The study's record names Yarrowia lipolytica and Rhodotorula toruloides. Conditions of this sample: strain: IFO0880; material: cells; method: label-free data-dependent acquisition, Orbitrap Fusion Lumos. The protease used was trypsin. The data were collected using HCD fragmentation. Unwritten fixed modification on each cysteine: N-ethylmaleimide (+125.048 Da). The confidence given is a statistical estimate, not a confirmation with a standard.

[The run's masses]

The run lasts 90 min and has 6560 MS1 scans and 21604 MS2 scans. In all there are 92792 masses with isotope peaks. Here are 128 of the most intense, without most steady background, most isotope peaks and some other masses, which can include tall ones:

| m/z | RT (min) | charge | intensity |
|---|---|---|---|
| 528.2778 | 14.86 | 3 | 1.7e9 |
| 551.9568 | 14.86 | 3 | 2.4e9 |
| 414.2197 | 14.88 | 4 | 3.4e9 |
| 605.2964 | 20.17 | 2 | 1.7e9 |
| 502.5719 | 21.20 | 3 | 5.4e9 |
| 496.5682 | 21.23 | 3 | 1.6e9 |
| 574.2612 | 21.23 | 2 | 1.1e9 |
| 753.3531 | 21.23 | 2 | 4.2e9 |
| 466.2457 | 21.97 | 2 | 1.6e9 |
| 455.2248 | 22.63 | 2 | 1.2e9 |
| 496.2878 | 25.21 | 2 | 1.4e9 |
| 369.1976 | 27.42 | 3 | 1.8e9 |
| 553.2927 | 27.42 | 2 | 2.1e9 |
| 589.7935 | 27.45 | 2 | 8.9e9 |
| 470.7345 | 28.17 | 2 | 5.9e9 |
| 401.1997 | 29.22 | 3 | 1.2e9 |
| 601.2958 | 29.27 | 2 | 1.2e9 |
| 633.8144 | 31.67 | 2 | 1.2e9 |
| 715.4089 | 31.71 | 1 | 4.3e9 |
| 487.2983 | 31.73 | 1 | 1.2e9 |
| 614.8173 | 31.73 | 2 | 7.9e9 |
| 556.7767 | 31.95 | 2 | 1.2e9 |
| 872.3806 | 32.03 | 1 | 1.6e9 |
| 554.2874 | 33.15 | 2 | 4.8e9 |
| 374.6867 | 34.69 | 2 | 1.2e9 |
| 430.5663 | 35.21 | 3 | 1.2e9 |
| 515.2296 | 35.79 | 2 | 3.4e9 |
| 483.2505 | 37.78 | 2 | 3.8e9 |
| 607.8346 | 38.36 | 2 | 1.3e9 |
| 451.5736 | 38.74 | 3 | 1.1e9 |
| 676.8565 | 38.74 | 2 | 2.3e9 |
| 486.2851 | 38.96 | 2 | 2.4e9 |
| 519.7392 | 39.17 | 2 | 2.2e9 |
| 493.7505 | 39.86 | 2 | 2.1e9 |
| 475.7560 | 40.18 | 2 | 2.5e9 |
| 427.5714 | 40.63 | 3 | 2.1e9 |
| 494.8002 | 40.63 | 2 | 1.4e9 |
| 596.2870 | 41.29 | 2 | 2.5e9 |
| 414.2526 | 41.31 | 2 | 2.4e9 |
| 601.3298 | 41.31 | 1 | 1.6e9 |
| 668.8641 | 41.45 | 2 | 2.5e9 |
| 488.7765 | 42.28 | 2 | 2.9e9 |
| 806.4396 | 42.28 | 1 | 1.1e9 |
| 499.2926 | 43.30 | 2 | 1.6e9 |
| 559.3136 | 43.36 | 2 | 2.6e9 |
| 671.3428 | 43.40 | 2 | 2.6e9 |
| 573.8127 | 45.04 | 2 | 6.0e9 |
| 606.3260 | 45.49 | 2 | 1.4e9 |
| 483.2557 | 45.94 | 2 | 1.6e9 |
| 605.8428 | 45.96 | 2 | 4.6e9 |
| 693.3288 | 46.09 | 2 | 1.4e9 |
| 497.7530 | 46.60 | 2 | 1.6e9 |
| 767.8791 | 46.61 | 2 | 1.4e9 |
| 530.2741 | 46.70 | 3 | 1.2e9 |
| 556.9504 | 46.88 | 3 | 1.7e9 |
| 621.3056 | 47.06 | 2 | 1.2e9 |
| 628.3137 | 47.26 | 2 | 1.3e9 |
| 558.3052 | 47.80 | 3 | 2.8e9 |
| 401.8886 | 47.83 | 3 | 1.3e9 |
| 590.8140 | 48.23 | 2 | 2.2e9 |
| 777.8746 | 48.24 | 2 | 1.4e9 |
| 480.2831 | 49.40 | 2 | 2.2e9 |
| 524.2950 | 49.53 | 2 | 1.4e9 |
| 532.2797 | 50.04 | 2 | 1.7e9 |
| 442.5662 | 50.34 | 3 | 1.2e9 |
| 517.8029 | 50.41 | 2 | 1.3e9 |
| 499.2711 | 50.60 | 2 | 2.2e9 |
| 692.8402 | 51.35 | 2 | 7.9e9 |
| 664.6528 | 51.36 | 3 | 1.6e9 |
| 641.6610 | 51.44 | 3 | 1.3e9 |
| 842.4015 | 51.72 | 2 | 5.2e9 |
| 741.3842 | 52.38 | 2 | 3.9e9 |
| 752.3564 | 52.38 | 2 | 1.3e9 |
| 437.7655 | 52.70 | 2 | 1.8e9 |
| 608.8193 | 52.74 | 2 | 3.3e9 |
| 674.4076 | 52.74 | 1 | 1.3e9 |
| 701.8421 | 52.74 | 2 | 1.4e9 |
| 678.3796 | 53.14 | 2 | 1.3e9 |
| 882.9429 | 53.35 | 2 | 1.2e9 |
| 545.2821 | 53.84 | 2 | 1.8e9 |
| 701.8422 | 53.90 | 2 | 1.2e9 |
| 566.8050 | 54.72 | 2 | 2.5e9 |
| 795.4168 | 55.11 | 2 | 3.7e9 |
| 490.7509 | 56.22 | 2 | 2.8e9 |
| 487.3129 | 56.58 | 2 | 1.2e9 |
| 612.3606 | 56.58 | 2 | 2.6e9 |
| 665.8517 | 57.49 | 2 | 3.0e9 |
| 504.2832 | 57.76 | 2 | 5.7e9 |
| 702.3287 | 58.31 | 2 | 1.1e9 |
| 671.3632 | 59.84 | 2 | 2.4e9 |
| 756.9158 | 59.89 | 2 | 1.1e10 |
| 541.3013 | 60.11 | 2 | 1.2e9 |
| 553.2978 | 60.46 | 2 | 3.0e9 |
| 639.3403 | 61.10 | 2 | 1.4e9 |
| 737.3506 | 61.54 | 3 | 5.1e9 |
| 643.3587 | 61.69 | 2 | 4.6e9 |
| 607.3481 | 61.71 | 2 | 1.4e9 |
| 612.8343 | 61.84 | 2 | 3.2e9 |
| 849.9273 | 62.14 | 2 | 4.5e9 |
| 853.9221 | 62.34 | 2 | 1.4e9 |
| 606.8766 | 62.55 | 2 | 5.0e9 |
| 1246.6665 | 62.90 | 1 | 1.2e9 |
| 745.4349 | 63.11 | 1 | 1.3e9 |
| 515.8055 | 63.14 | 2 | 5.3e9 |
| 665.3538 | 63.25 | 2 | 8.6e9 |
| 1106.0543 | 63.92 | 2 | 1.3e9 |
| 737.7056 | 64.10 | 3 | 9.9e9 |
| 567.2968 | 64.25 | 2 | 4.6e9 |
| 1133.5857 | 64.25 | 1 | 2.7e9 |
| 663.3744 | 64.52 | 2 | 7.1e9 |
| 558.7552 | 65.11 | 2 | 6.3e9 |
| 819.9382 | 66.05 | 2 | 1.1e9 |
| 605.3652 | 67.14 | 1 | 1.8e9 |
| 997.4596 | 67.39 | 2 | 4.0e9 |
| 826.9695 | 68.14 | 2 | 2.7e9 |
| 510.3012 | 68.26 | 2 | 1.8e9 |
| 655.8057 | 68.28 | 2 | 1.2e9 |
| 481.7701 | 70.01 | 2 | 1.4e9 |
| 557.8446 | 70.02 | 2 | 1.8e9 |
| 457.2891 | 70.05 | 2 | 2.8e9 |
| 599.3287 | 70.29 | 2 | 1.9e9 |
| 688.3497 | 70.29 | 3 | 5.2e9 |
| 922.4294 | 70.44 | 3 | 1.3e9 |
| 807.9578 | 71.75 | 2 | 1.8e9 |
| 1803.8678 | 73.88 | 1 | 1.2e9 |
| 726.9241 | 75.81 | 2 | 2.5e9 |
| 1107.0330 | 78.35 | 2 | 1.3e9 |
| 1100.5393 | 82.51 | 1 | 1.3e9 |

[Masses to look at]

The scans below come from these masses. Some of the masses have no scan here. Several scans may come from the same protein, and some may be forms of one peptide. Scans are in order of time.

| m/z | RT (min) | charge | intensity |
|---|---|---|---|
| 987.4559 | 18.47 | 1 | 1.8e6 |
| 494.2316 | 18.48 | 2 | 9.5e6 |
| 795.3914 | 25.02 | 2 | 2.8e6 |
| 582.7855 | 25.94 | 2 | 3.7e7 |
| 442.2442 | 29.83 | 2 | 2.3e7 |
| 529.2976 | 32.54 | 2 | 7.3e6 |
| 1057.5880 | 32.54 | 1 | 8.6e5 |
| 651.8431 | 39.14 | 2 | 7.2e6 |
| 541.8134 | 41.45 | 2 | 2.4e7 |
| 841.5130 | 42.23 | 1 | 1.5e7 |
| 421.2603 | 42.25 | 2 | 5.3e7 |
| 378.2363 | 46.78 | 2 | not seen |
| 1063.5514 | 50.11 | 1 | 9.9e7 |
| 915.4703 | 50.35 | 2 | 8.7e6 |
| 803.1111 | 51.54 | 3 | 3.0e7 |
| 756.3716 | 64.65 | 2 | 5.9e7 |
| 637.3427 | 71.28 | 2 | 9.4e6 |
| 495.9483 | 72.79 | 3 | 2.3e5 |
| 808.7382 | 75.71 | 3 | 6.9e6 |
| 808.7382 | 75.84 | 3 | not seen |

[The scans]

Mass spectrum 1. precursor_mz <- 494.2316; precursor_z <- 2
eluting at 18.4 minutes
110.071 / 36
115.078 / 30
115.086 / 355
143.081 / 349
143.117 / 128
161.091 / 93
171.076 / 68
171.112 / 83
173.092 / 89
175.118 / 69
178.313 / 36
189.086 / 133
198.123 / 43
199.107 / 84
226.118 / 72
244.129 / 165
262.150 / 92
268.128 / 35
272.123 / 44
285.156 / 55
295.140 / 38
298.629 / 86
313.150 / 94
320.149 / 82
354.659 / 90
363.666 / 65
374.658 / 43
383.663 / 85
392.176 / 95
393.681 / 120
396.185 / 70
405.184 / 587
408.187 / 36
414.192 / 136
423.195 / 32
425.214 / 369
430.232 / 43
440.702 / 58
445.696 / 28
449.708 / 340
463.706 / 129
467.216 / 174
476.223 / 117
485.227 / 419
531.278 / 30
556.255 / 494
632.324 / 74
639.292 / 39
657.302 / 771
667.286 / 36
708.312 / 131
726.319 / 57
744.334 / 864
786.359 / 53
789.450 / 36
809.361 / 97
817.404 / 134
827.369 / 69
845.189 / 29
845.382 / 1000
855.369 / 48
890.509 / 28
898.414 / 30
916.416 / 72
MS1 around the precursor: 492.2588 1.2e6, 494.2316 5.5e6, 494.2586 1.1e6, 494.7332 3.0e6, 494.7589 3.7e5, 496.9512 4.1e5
First choice: AATSTMYSR, probability 99%
Peak annotations:
- a2, 115.086
- b2, 143.081
- int(TS-28), 161.091
- int(TS-18), 171.076
- int(AT), 173.092
- y1, 175.118
- int(TS), 189.086
- b3-18, 226.118
- b3, 244.129
- y2, 262.150
- b4-18, 313.150
- y5-18^2, 320.149
- y6-18^2, 363.666
- y3-17, 408.187
- y7^2, 423.195
- y3, 425.214
- y8-18^2, 449.708
- precursor-18^2, 485.227
- y4, 556.255
- y5-18, 639.292
- y5, 657.302
- b7, 726.319
- y6, 744.334
- y7-18, 827.369
- y7, 845.382
- y8-18, 898.414
- y8, 916.416
Further peaks fit a co-eluting peptide: GIGQTTPDAK (2+, m/z 494.26): b2 171.112, y4 430.232, y5 531.278, y6 632.324, y8 817.404

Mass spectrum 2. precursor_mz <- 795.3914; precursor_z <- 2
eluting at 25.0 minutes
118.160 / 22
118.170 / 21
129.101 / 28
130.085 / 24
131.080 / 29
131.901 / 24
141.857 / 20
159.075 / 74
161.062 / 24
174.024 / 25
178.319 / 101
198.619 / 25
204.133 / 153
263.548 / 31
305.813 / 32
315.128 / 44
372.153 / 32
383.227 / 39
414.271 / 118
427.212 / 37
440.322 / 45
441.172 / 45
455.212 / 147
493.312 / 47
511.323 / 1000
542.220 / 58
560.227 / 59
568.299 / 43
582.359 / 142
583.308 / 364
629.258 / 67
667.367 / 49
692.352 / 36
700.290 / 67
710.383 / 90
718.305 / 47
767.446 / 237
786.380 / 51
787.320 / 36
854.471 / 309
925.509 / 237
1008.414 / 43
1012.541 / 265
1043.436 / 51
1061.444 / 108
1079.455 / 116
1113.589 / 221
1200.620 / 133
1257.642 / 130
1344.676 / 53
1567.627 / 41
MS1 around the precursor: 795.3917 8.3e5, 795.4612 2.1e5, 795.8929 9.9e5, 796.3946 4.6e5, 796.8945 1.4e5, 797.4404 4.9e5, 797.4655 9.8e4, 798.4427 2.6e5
First choice: SASSGSTSASGQAPPLGK, probability 99%
Peak annotations:
- y1-18, 129.101
- y1-17, 130.085
- a2, 131.080
- b2, 159.075
- y2, 204.133
- b4-18, 315.128
- b5-18, 372.153
- y4, 414.271
- y5, 511.323
- b7-18, 560.227
- y6, 582.359
- b9-18, 718.305
- y8, 767.446
- precursor-18^2, 786.380
- y9, 854.471
- y10, 925.509
- b12, 1008.414
- y11, 1012.541
- b13-18, 1061.444
- b13, 1079.455
- y12, 1113.589
- y13, 1200.620
- y14, 1257.642
- y15, 1344.676

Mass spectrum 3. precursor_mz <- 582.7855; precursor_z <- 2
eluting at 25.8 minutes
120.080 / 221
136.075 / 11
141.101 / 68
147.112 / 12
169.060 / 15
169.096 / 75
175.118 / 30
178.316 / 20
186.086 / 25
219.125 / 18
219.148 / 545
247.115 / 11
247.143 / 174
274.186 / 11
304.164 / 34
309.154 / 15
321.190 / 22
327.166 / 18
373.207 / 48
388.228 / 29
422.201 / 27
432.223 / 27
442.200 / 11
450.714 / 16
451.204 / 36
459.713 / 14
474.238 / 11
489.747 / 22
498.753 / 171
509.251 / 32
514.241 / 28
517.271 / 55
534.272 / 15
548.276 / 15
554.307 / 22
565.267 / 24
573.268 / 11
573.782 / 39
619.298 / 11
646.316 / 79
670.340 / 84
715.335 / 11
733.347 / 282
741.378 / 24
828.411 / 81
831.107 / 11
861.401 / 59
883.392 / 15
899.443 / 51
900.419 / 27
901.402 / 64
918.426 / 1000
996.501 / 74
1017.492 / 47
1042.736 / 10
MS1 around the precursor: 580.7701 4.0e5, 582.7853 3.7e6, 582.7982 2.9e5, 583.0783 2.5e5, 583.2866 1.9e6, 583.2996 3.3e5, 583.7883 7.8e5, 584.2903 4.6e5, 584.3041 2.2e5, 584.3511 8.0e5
First choice: FVGQSEENVR, probability 99%
Peak annotations:
- imm. F, 120.080
- y1, 175.118
- int(GQ), 186.086
- a2, 219.148
- b2, 247.143
- y2, 274.186
- b3, 304.164
- y3, 388.228
- y7-18^2, 422.201
- b4, 432.223
- y8-18^2, 450.714
- y8-17^2, 451.204
- y8^2, 459.713
- y9^2, 509.251
- y4, 517.271
- precursor-18^2, 573.782
- y5, 646.316
- y6-18, 715.335
- y6, 733.347
- y7, 861.401
- y8-18, 900.419
- y8-17, 901.402
- y8, 918.426
- y9, 1017.492

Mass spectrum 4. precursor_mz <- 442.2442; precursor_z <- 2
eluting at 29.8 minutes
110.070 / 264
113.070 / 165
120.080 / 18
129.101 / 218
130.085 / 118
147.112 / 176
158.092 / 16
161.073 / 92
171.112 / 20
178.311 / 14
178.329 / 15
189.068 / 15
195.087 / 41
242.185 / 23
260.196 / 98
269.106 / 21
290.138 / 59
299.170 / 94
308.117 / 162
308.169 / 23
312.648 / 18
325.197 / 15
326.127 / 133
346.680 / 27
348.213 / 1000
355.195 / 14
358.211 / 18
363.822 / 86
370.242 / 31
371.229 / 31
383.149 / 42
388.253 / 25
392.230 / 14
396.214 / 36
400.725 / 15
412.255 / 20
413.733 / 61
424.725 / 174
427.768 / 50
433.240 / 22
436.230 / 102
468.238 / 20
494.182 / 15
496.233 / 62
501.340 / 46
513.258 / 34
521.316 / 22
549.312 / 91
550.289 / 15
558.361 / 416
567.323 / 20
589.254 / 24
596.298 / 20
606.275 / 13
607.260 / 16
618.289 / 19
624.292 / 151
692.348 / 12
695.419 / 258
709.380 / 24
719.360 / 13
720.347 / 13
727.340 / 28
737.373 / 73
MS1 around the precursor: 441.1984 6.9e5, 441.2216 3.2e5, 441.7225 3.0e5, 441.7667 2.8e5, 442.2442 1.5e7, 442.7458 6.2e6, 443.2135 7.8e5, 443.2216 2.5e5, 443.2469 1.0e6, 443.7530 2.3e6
First choice: GMHGLQLK, probability 99%
Peak annotations:
- imm. H, 110.070
- y1-18, 129.101
- y1-17, 130.085
- y1, 147.112
- a2, 161.073
- int(GL), 171.112
- b2, 189.068
- int(HG), 195.087
- y2-18, 242.185
- y2, 260.196
- int(MH), 269.106
- int(GLQ), 299.170
- b3-18, 308.117
- int(HGL), 308.169
- b6^2, 312.648
- b3, 326.127
- y6^2, 348.213
- y3-18, 370.242
- y3-17, 371.229
- b4, 383.149
- y3, 388.253
- int(GLQL), 412.255
- y7^2, 413.733
- precursor-18^2, 433.240
- int(HGLQ), 436.230
- a5, 468.238
- b5, 496.233
- y4, 501.340
- y5, 558.361
- a6, 596.298
- b6-18, 606.275
- b6-17, 607.260
- b6, 624.292
- y6, 695.419
- a7, 709.380
- b7-18, 719.360
- b7-17, 720.347
- b7, 737.373

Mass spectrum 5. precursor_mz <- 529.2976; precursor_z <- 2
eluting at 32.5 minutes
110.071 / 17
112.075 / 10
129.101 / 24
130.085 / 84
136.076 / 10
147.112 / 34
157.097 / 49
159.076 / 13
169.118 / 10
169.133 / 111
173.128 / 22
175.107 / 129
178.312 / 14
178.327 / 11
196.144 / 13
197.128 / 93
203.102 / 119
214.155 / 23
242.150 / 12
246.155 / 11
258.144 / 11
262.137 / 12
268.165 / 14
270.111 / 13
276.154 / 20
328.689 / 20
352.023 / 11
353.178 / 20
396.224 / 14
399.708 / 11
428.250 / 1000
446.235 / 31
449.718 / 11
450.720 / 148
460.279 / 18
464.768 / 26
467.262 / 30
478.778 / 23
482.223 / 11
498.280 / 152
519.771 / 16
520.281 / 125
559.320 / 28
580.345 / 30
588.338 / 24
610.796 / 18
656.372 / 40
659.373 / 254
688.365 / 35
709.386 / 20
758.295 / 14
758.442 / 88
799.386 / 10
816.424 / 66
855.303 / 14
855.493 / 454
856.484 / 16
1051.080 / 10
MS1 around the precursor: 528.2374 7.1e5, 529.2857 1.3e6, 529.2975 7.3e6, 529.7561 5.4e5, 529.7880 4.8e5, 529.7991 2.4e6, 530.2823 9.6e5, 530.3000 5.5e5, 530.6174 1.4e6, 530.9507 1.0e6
First choice: TTPVAQAIEK, probability 99%
Peak annotations:
- y1-18, 129.101
- y1-17, 130.085
- y1, 147.112
- int(PV-28), 169.133
- a2, 175.107
- int(PV), 197.128
- b2, 203.102
- y2-18, 258.144
- int(PVA), 268.165
- y2, 276.154
- int(PVAQ), 396.224
- y8^2, 428.250
- y4, 460.279
- int(PVAQA), 467.262
- y9^2, 478.778
- int(PVAQAI), 580.345
- y5, 588.338
- y6, 659.373
- y7, 758.442
- y8, 855.493

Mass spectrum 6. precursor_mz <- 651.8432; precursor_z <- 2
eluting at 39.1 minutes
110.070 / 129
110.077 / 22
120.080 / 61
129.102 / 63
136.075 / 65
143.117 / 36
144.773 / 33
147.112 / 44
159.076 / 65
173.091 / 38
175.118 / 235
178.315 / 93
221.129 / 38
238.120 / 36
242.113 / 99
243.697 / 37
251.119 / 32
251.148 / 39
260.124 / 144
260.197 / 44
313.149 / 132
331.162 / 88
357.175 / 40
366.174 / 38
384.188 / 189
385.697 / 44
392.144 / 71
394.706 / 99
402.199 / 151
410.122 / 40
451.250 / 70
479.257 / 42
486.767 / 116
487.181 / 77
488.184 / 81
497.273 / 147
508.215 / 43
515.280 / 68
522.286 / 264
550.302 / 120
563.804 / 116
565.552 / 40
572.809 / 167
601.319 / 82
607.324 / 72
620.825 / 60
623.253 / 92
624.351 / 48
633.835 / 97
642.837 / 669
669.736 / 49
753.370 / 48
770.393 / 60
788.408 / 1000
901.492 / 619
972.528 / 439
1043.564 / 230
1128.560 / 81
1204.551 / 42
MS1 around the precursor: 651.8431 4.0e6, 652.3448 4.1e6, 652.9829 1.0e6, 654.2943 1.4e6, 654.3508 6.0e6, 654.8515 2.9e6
First choice: TGTAALHTFVER, probability 99%
Peak annotations:
- imm. H, 110.070
- imm. F, 120.080
- b2, 159.076
- int(TA), 173.091
- y1, 175.118
- b3-18, 242.113
- int(LH), 251.148
- b3, 260.124
- b4-18, 313.149
- b4, 331.162
- b5-18, 384.188
- y6-18^2, 385.697
- y6^2, 394.706
- b5, 402.199
- y7^2, 451.250
- y8^2, 486.767
- b6-18, 497.273
- b6, 515.280
- y9^2, 522.286
- y4, 550.302
- y10-18^2, 563.804
- y10^2, 572.809
- y11^2, 601.319
- precursor-18^2, 642.837
- y6-18, 770.393
- y6, 788.408
- y7, 901.492
- y8, 972.528
- y9, 1043.564
- b11, 1128.560

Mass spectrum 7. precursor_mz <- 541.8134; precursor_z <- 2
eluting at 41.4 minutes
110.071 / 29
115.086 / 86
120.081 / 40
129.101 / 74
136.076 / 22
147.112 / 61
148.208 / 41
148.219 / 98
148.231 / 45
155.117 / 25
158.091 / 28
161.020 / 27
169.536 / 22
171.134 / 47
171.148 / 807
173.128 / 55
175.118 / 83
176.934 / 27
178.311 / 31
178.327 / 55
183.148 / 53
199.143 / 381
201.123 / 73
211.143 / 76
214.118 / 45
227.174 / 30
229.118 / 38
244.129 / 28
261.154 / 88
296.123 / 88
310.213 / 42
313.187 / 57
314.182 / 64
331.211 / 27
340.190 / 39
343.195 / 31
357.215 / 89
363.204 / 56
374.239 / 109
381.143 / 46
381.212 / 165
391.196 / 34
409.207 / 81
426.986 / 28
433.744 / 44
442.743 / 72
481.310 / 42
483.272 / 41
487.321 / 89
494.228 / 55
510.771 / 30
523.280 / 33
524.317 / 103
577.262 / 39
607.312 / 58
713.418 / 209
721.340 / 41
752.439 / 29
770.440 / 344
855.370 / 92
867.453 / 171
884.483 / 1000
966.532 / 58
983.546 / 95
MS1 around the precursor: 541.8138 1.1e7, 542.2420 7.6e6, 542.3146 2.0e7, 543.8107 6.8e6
First choice: VVNGPEILNK, probability 99%
Peak annotations:
- y1-18, 129.101
- y1, 147.112
- a2, 171.148
- b2, 199.143
- int(VN), 214.118
- int(IL), 227.174
- y2-17, 244.129
- y2, 261.154
- b3, 313.187
- y6^2, 357.215
- y3, 374.239
- y8-18^2, 433.744
- y8^2, 442.743
- y9-18^2, 483.272
- y4, 487.321
- y6, 713.418
- y7-18, 752.439
- y7, 770.440
- y8-17, 867.453
- y8, 884.483
- y9-17, 966.532
- y9, 983.546

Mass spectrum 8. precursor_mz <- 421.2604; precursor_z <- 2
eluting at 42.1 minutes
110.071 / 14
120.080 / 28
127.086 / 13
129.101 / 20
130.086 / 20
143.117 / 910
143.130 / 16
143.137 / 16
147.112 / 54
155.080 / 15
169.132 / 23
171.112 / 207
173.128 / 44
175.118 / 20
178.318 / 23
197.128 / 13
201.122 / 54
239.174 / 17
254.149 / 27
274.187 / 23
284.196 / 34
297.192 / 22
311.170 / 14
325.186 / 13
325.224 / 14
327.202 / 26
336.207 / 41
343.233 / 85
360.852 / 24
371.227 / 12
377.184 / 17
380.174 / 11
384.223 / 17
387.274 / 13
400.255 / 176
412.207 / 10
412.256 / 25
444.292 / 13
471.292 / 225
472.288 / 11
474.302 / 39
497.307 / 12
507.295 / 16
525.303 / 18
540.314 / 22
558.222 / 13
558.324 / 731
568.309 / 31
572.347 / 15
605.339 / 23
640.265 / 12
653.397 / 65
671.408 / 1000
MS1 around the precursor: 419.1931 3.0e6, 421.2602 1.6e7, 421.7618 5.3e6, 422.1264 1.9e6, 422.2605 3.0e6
First choice: GILSAGPVK, probability 99%
Peak annotations:
- int(GP-28), 127.086
- y1-18, 129.101
- y1-17, 130.086
- a2, 143.117
- y1, 147.112
- int(GP), 155.080
- int(PV-28), 169.132
- b2, 171.112
- int(LS-28), 173.128
- int(PV), 197.128
- int(LS), 201.122
- int(GPV), 254.149
- b3, 284.196
- int(AGPV), 325.186
- y3-18, 325.224
- y7-18^2, 327.202
- y7^2, 336.207
- y3, 343.233
- b4, 371.227
- y4, 400.255
- precursor-18^2, 412.256
- y5, 471.292
- y6-18, 540.314
- y6, 558.324
- y7-18, 653.397
- y7, 671.408

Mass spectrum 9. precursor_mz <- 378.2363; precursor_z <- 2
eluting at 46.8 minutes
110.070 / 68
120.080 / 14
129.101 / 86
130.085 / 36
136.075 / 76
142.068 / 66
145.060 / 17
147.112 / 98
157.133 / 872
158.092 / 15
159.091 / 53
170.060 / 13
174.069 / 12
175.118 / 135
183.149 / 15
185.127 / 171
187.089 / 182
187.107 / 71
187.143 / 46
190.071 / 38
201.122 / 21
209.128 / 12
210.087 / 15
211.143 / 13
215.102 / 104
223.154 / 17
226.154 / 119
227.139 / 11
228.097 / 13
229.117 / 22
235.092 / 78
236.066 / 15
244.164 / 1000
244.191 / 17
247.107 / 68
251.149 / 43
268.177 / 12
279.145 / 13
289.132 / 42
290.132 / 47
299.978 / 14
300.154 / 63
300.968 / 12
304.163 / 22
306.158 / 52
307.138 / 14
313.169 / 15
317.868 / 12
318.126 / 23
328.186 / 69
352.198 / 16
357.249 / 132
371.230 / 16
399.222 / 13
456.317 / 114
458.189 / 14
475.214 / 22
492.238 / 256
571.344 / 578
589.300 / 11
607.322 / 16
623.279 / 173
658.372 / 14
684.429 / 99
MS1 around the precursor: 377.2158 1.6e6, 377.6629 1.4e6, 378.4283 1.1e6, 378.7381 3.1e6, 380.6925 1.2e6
First choice: ALDVLPK, probability 99%
Peak annotations:
- y1-18, 129.101
- y1-17, 130.085
- y1, 147.112
- a2, 157.133
- int(LP-28), 183.149
- b2, 185.127
- int(DV-28), 187.107
- int(LD-28), 201.122
- int(LP), 211.143
- int(DV), 215.102
- y2-18, 226.154
- y2-17, 227.139
- int(LD), 229.117
- y2, 244.164
- b3, 300.154
- int(LDV), 328.186
- y3, 357.249
- a4, 371.230
- b4, 399.222
- y4, 456.317
- y5, 571.344
- y6, 684.429

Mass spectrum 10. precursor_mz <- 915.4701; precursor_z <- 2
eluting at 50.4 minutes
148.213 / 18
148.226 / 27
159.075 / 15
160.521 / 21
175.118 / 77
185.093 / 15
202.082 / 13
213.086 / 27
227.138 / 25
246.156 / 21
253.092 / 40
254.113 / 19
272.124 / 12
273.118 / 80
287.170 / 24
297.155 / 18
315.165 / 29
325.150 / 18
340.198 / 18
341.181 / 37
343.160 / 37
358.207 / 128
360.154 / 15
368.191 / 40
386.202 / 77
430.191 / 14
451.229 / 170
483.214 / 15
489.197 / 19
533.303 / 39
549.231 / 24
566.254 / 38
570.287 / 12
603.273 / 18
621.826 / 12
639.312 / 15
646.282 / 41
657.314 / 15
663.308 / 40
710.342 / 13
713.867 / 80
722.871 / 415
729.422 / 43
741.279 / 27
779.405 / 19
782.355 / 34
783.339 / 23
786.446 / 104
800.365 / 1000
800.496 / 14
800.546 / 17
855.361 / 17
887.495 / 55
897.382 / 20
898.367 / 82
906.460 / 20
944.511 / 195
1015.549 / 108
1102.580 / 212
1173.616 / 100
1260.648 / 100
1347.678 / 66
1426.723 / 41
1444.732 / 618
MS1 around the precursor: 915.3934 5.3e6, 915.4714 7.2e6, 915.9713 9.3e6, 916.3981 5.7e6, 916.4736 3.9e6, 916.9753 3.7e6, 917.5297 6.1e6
First choice: ASGGLPSSASAGTGPVSSLAR, probability 99%
Peak annotations:
- b2, 159.075
- y1, 175.118
- int(PS), 185.093
- int(SGG), 202.082
- y2, 246.156
- int(PSS-18), 254.113
- int(PSS), 272.124
- b4, 273.118
- int(SGGL), 315.165
- int(GPVS), 341.181
- int(PSSA), 343.160
- a5, 358.207
- b5-18, 368.191
- b5, 386.202
- int(PSSAS), 430.191
- y5, 533.303
- b7, 570.287
- y14-18^2, 621.826
- b8-18, 639.312
- b8, 657.314
- b9-18, 710.342
- y16-18^2, 713.867
- y16^2, 722.871
- y7, 729.422
- y17^2, 779.405
- y8, 786.446
- y9, 887.495
- precursor-18^2, 906.460
- y10, 944.511
- y11, 1015.549
- y12, 1102.580
- y13, 1173.616
- y14, 1260.648
- y15, 1347.678
- y16-18, 1426.723
- y16, 1444.732

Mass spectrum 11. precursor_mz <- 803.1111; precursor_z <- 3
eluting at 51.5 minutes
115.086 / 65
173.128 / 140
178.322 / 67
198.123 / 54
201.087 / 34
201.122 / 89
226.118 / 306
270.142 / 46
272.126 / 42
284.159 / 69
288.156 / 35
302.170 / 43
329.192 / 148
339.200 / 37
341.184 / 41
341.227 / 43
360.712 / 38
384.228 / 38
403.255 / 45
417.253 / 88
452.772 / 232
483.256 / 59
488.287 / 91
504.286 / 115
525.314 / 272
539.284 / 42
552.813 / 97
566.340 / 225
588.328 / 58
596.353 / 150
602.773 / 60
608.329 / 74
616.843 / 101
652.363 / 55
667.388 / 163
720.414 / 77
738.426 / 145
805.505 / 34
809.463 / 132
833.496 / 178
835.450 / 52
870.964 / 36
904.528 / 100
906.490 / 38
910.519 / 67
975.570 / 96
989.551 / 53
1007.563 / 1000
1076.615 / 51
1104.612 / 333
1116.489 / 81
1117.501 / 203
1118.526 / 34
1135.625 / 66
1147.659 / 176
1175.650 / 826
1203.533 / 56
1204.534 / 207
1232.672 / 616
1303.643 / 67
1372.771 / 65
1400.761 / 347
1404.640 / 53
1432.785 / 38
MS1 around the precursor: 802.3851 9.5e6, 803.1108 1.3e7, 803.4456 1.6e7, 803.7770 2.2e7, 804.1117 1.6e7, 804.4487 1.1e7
First choice: RLAPQPGIAAEAPQPTAAAAPVPGR, probability 99%
Peak annotations:
- int(PQ-28), 198.123
- int(AE), 201.087
- int(PQ), 226.118
- int(PTA), 270.142
- int(AAE), 272.126
- y3, 329.192
- int(PGIA), 339.200
- int(PTAA), 341.184
- b3, 341.227
- b7^2, 360.712
- b8^2, 417.253
- b9^2, 452.772
- int(PTAAAA), 483.256
- b10^2, 488.287
- y11^2, 504.286
- y5, 525.314
- int(PGIAAE), 539.284
- b11^2, 552.813
- b5, 566.340
- b12^2, 588.328
- y6, 596.353
- y13-17^2, 608.329
- y13^2, 616.843
- y14^2, 652.363
- y7, 667.388
- b7, 720.414
- y8, 738.426
- a8, 805.505
- y9, 809.463
- b8, 833.496
- b17^2, 835.450
- b18^2, 870.964
- b9, 904.528
- b19^2, 906.490
- y10, 910.519
- b10, 975.570
- y11-18, 989.551
- y11, 1007.563
- a11, 1076.615
- b11, 1104.612
- y12, 1135.625
- a12, 1147.659
- b12, 1175.650
- y13, 1232.672
- a14, 1372.771
- b14, 1400.761

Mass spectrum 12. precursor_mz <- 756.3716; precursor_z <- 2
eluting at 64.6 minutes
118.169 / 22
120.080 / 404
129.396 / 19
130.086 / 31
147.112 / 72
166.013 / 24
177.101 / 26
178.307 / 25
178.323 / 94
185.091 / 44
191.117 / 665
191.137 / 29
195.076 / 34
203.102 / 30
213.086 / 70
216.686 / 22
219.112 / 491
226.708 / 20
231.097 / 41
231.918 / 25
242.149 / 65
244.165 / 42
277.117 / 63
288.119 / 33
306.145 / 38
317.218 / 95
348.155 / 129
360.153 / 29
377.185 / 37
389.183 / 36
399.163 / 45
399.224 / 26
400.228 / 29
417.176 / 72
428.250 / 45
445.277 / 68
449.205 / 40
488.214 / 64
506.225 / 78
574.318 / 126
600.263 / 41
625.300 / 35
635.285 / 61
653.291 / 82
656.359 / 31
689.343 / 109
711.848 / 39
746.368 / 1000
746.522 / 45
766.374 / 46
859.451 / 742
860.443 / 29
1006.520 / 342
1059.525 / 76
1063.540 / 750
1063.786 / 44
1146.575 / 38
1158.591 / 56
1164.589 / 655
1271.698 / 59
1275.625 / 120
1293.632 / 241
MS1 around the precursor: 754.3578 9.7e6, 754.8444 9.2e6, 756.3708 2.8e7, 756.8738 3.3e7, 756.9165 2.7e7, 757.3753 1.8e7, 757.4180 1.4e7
First choice: AFETGFLGDEQGLK, probability 99%
Peak annotations:
- imm. F, 120.080
- y1-17, 130.086
- y1, 147.112
- a2, 191.117
- int(ET-28), 203.102
- int(ET-18), 213.086
- b2, 219.112
- int(ET), 231.097
- int(FE), 277.117
- int(ETG), 288.119
- int(TGF), 306.145
- y3, 317.218
- b3, 348.155
- y4-17, 428.250
- y4, 445.277
- b4, 449.205
- b5-18, 488.214
- b5, 506.225
- y5, 574.318
- a6, 625.300
- b6-18, 635.285
- b6, 653.291
- y6, 689.343
- y13-18^2, 711.848
- y7, 746.368
- b7, 766.374
- y8, 859.451
- y9, 1006.520
- y10, 1063.540
- y11-18, 1146.575
- y11, 1164.589
- y12-18, 1275.625
- y12, 1293.632

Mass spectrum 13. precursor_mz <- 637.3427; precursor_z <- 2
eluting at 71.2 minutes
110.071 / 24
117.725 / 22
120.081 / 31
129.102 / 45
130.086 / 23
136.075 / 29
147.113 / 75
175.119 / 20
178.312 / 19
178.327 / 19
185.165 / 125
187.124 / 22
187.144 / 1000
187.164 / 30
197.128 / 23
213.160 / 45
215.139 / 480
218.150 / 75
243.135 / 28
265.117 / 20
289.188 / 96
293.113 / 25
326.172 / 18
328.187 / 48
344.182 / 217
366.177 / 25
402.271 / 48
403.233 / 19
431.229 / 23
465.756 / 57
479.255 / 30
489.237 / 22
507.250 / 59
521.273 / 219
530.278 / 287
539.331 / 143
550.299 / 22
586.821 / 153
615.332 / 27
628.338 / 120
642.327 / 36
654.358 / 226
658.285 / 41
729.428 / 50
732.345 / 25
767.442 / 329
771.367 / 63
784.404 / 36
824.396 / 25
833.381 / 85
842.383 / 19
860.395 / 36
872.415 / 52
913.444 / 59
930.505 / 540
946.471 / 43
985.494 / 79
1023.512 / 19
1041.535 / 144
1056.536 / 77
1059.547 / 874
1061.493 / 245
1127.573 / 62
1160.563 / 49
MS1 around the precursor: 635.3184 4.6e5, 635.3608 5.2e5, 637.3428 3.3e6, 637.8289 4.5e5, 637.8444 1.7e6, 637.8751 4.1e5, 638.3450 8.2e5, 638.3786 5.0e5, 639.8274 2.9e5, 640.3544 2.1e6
First choice: TLEYLDHIAAK, probability 99%
Peak annotations:
- imm. H, 110.071
- y1-18, 129.102
- y1-17, 130.086
- imm. Y, 136.075
- y1, 147.113
- a2, 187.144
- b2-18, 197.128
- b2, 215.139
- y2, 218.150
- int(LE), 243.135
- int(EY-28), 265.117
- y3, 289.188
- int(EY), 293.113
- b3-18, 326.172
- b3, 344.182
- int(LDH), 366.177
- y4, 402.271
- y8^2, 465.756
- b4-18, 489.237
- b4, 507.250
- y9-18^2, 521.273
- y9^2, 530.278
- y5, 539.331
- y10^2, 586.821
- precursor-18^2, 628.338
- y6, 654.358
- y7, 767.442
- b7, 872.415
- y8, 930.505
- b8, 985.494
- y9-18, 1041.535
- b9, 1056.536
- y9, 1059.547
- b10, 1127.573

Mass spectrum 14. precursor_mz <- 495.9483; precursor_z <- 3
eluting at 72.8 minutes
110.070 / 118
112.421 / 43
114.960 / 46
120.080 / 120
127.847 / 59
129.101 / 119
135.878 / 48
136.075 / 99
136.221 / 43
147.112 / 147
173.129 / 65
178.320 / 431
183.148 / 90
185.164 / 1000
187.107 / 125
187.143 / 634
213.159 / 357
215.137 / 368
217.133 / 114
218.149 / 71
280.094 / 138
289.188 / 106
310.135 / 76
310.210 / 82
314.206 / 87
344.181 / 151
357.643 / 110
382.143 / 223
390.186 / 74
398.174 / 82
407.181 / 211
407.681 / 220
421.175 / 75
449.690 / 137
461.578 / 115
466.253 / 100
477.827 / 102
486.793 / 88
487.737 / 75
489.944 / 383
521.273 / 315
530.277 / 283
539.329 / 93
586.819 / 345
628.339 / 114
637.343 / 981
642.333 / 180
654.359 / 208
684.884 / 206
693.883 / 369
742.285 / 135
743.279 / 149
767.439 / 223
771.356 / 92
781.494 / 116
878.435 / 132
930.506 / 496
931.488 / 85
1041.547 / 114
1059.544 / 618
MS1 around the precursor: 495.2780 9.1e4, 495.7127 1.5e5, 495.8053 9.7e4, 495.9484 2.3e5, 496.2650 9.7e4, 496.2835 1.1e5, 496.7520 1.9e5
Relative to scan 13, this peptide measures about 212.15 Da heavier. The peaks in common include that scan's y3, y5, y6, y7, y8, y9, y9^2 and y10^2.
First choice: VLTLEYLDHIAAK, probability 99%
Peak annotations:
- imm. H, 110.070
- y1-18, 129.101
- imm. Y, 136.075
- y1, 147.112
- a2, 185.164
- int(LT-28), 187.143
- b2, 213.159
- int(LT), 215.137
- y2, 218.149
- y3, 289.188
- b3, 314.206
- int(TLE), 344.181
- precursor-18^3, 489.944
- y9-18^2, 521.273
- y9^2, 530.277
- y5, 539.329
- y10^2, 586.819
- y11-18^2, 628.339
- y11^2, 637.343
- y6, 654.359
- y12-18^2, 684.884
- y12^2, 693.883
- y7, 767.439
- y8, 930.506
- y9, 1059.544

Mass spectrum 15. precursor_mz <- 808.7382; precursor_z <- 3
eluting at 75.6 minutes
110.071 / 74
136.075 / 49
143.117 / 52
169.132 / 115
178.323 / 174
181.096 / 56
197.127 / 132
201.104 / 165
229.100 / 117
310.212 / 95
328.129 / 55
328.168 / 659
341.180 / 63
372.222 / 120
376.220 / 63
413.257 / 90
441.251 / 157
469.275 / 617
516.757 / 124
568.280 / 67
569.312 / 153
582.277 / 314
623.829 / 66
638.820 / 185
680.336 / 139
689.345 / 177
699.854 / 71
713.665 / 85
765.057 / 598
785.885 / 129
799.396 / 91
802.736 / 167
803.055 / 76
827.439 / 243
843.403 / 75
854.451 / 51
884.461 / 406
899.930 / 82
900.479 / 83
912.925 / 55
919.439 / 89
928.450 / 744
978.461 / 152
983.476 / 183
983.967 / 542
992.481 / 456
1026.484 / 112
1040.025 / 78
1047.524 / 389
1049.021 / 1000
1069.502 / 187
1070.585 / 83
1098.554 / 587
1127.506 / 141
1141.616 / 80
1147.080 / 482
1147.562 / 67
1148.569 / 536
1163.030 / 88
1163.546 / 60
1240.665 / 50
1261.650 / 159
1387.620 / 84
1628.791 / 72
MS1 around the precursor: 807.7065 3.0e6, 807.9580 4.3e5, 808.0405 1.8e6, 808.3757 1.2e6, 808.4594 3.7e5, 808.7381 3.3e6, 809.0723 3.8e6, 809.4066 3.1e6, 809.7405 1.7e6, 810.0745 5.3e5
First choice: MPVIQGLDGDHLTYGPFNPPQK, probability 99%
Peak annotations:
- imm. H, 110.071
- imm. Y, 136.075
- int(PV-28), 169.132
- int(PV), 197.127
- a2, 201.104
- b2, 229.100
- int(PVI), 310.212
- b3, 328.168
- y3, 372.222
- a4, 413.257
- b4, 441.251
- y4, 469.275
- b5, 569.312
- b11^2, 582.277
- b12^2, 638.820
- b13-18^2, 680.336
- b13^2, 689.345
- y12^2, 699.854
- y21^3, 765.057
- y14^2, 785.885
- precursor-18^3, 802.736
- precursor-17^3, 803.055
- y7, 827.439
- y15^2, 843.403
- y8, 884.461
- y16^2, 899.930
- b17-17^2, 912.925
- y17-18^2, 919.439
- y17^2, 928.450
- b18^2, 978.461
- y18-18^2, 983.476
- y18-17^2, 983.967
- y18^2, 992.481
- b10, 1026.484
- y9, 1047.524
- y19^2, 1049.021
- y20^2, 1098.554
- y21^2, 1147.080
- y10, 1148.569
- b11, 1163.546
- y11, 1261.650

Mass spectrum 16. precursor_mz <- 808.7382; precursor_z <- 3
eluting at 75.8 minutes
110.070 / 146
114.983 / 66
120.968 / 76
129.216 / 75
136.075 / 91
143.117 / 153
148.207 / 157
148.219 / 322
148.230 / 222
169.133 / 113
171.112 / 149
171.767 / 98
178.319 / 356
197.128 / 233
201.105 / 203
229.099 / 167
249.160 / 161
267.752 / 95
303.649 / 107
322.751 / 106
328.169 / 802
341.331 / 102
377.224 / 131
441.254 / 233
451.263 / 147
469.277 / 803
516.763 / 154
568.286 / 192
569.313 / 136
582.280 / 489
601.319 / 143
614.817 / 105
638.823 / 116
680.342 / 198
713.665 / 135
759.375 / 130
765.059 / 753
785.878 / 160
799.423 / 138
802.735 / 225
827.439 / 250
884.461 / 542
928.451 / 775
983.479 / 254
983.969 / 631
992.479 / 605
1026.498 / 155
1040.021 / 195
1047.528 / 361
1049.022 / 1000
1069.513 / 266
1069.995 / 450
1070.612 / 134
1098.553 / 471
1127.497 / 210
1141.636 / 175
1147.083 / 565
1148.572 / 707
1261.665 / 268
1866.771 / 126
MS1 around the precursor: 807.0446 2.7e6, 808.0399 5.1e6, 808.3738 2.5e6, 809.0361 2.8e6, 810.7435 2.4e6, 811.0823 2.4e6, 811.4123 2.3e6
The same precursor as scan 15 and at about the same time. The peaks in common include that scan's y11, y14^2, y17^2, y18^2, y19^2, y20^2, y21^2 and y21^3.
First choice: MPVIQGLDGDHLTYGPFNPPQK, probability 99%
Peak annotations:
- imm. H, 110.070
- imm. Y, 136.075
- int(GL-28), 143.117
- int(PV-28), 169.133
- int(GL), 171.112
- int(PV), 197.128
- a2, 201.105
- b2, 229.099
- b3, 328.169
- b4, 441.254
- y4-18, 451.263
- y4, 469.277
- b5, 569.313
- b11^2, 582.280
- b12^2, 638.823
- b13-18^2, 680.342
- y21^3, 765.059
- y14^2, 785.878
- precursor-18^3, 802.735
- y7, 827.439
- y8, 884.461
- y17^2, 928.451
- y18-18^2, 983.479
- y18-17^2, 983.969
- y18^2, 992.479
- b10, 1026.498
- y19-18^2, 1040.021
- y9, 1047.528
- y19^2, 1049.022
- y20^2, 1098.553
- y21^2, 1147.083
- y10, 1148.572
- y11, 1261.665

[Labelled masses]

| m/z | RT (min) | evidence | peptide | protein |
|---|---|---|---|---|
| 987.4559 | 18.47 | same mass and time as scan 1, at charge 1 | AATSTMYSR | BY PROTMAP: gi|472588103|gb|EMS25575.1| nucleolar protein Nop52 variant [Rhodosporidium toruloides NP11] gi|647403620|emb|CDR49718.1| RHTO0S30e00936g1_1 [Rhodosporidium toruloides] (A0A0K3CI43) |
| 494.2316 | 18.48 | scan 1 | AATSTMYSR | BY PROTMAP: gi|472588103|gb|EMS25575.1| nucleolar protein Nop52 variant [Rhodosporidium toruloides NP11] gi|647403620|emb|CDR49718.1| RHTO0S30e00936g1_1 [Rhodosporidium toruloides] (A0A0K3CI43) |
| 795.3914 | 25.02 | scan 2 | SASSGSTSASGQAPPLGK | BY PROTMAP: gi|472588103|gb|EMS25575.1| nucleolar protein Nop52 variant [Rhodosporidium toruloides NP11] gi|647403620|emb|CDR49718.1| RHTO0S30e00936g1_1 [Rhodosporidium toruloides] (A0A0K3CI43) |
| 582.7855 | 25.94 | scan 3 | FVGQSEENVR | Vesicular-fusion protein SEC18 (A0A0K3CPB9) |
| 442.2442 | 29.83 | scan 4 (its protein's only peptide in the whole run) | GMHGLQLK | BolA domain protein (A0A511KIQ6) (rests on one peptide) |
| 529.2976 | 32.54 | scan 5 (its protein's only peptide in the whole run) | TTPVAQAIEK | RHTO0S13e04192g1_1 (A0A061BJ13) (rests on one peptide) |
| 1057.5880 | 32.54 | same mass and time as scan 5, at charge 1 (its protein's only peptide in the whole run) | TTPVAQAIEK | RHTO0S13e04192g1_1 (A0A061BJ13) (rests on one peptide) |
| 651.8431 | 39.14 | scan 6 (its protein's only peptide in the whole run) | TGTAALHTFVER | FGENESH: predicted gene_2.293 protein (A0A0K3C8R7) (rests on one peptide) |
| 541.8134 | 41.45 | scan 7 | VVNGPEILNK | Vesicular-fusion protein SEC18 (A0A0K3CPB9) |
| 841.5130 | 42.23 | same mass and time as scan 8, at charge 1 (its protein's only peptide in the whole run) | GILSAGPVK | Phosphatidate cytidylyltransferase, mitochondrial (A0A0K3CN70) (rests on one peptide) |
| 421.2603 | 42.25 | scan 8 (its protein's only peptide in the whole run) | GILSAGPVK | Phosphatidate cytidylyltransferase, mitochondrial (A0A0K3CN70) (rests on one peptide) |
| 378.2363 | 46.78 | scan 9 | ALDVLPK | BY PROTMAP: gi|342320513|gb|EGU12453.1| Voltage-gated potassium channel beta-2 subunit [Rhodotorula glutinis ATCC 204091] (A0A0K3CL50) |
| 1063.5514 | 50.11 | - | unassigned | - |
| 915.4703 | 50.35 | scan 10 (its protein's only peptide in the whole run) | ASGGLPSSASAGTGPVSSLAR | Vacuolar protein 14 C-terminal Fig4p binding-domain containing protein (A0A2T0AA41) (rests on one peptide) |
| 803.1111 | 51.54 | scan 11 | RLAPQPGIAAEAPQPTAAAAPVPGR | BY PROTMAP: gi|342320513|gb|EGU12453.1| Voltage-gated potassium channel beta-2 subunit [Rhodotorula glutinis ATCC 204091] (A0A0K3CL50) |
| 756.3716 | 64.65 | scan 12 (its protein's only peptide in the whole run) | AFETGFLGDEQGLK | Glutamate carboxypeptidase II (A0A2S9ZXE8) (rests on one peptide) |
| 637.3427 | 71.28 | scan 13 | TLEYLDHIAAK | isocitrate dehydrogenase (NADP(+)) (A0A0K3CMN9) |
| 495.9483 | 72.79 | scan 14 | VLTLEYLDHIAAK | isocitrate dehydrogenase (NADP(+)) (A0A0K3CMN9) |
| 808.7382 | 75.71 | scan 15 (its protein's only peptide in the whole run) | MPVIQGLDGDHLTYGPFNPPQK | DNA replication complex GINS protein PSF2 (A0A511KNP5) (rests on one peptide) |
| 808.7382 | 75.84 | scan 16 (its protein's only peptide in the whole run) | MPVIQGLDGDHLTYGPFNPPQK | DNA replication complex GINS protein PSF2 (A0A511KNP5) (rests on one peptide) |

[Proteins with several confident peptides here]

- Scans 1 and 2: 2 peptides of BY PROTMAP: gi|472588103|gb|EMS25575.1| nucleolar protein Nop52 variant [Rhodosporidium toruloides NP11] gi|647403620|emb|CDR49718.1| RHTO0S30e00936g1_1 [Rhodosporidium toruloides] (FGENESH: predicted gene_8.3, A0A0K3CI43). These scans cover residues 21-38 and 272-280 of its 375 residues.
- Scans 3 and 7: 2 peptides of Vesicular-fusion protein SEC18 (FGENESH: predicted gene_17.193, A0A0K3CPB9). These scans cover residues 353-372 of its 821 residues.
- Scans 9 and 11: 2 peptides of BY PROTMAP: gi|342320513|gb|EGU12453.1| Voltage-gated potassium channel beta-2 subunit [Rhodotorula glutinis ATCC 204091] (FGENESH: predicted gene_7.172, A0A0K3CL50). These scans cover residues 96-120 and 415-421 of its 447 residues.
- Scans 13 and 14: 2 peptides of isocitrate dehydrogenase (NADP(+)) (FGENESH: predicted gene_15.66, A0A0K3CMN9). These scans cover residues 498-510 of its 522 residues.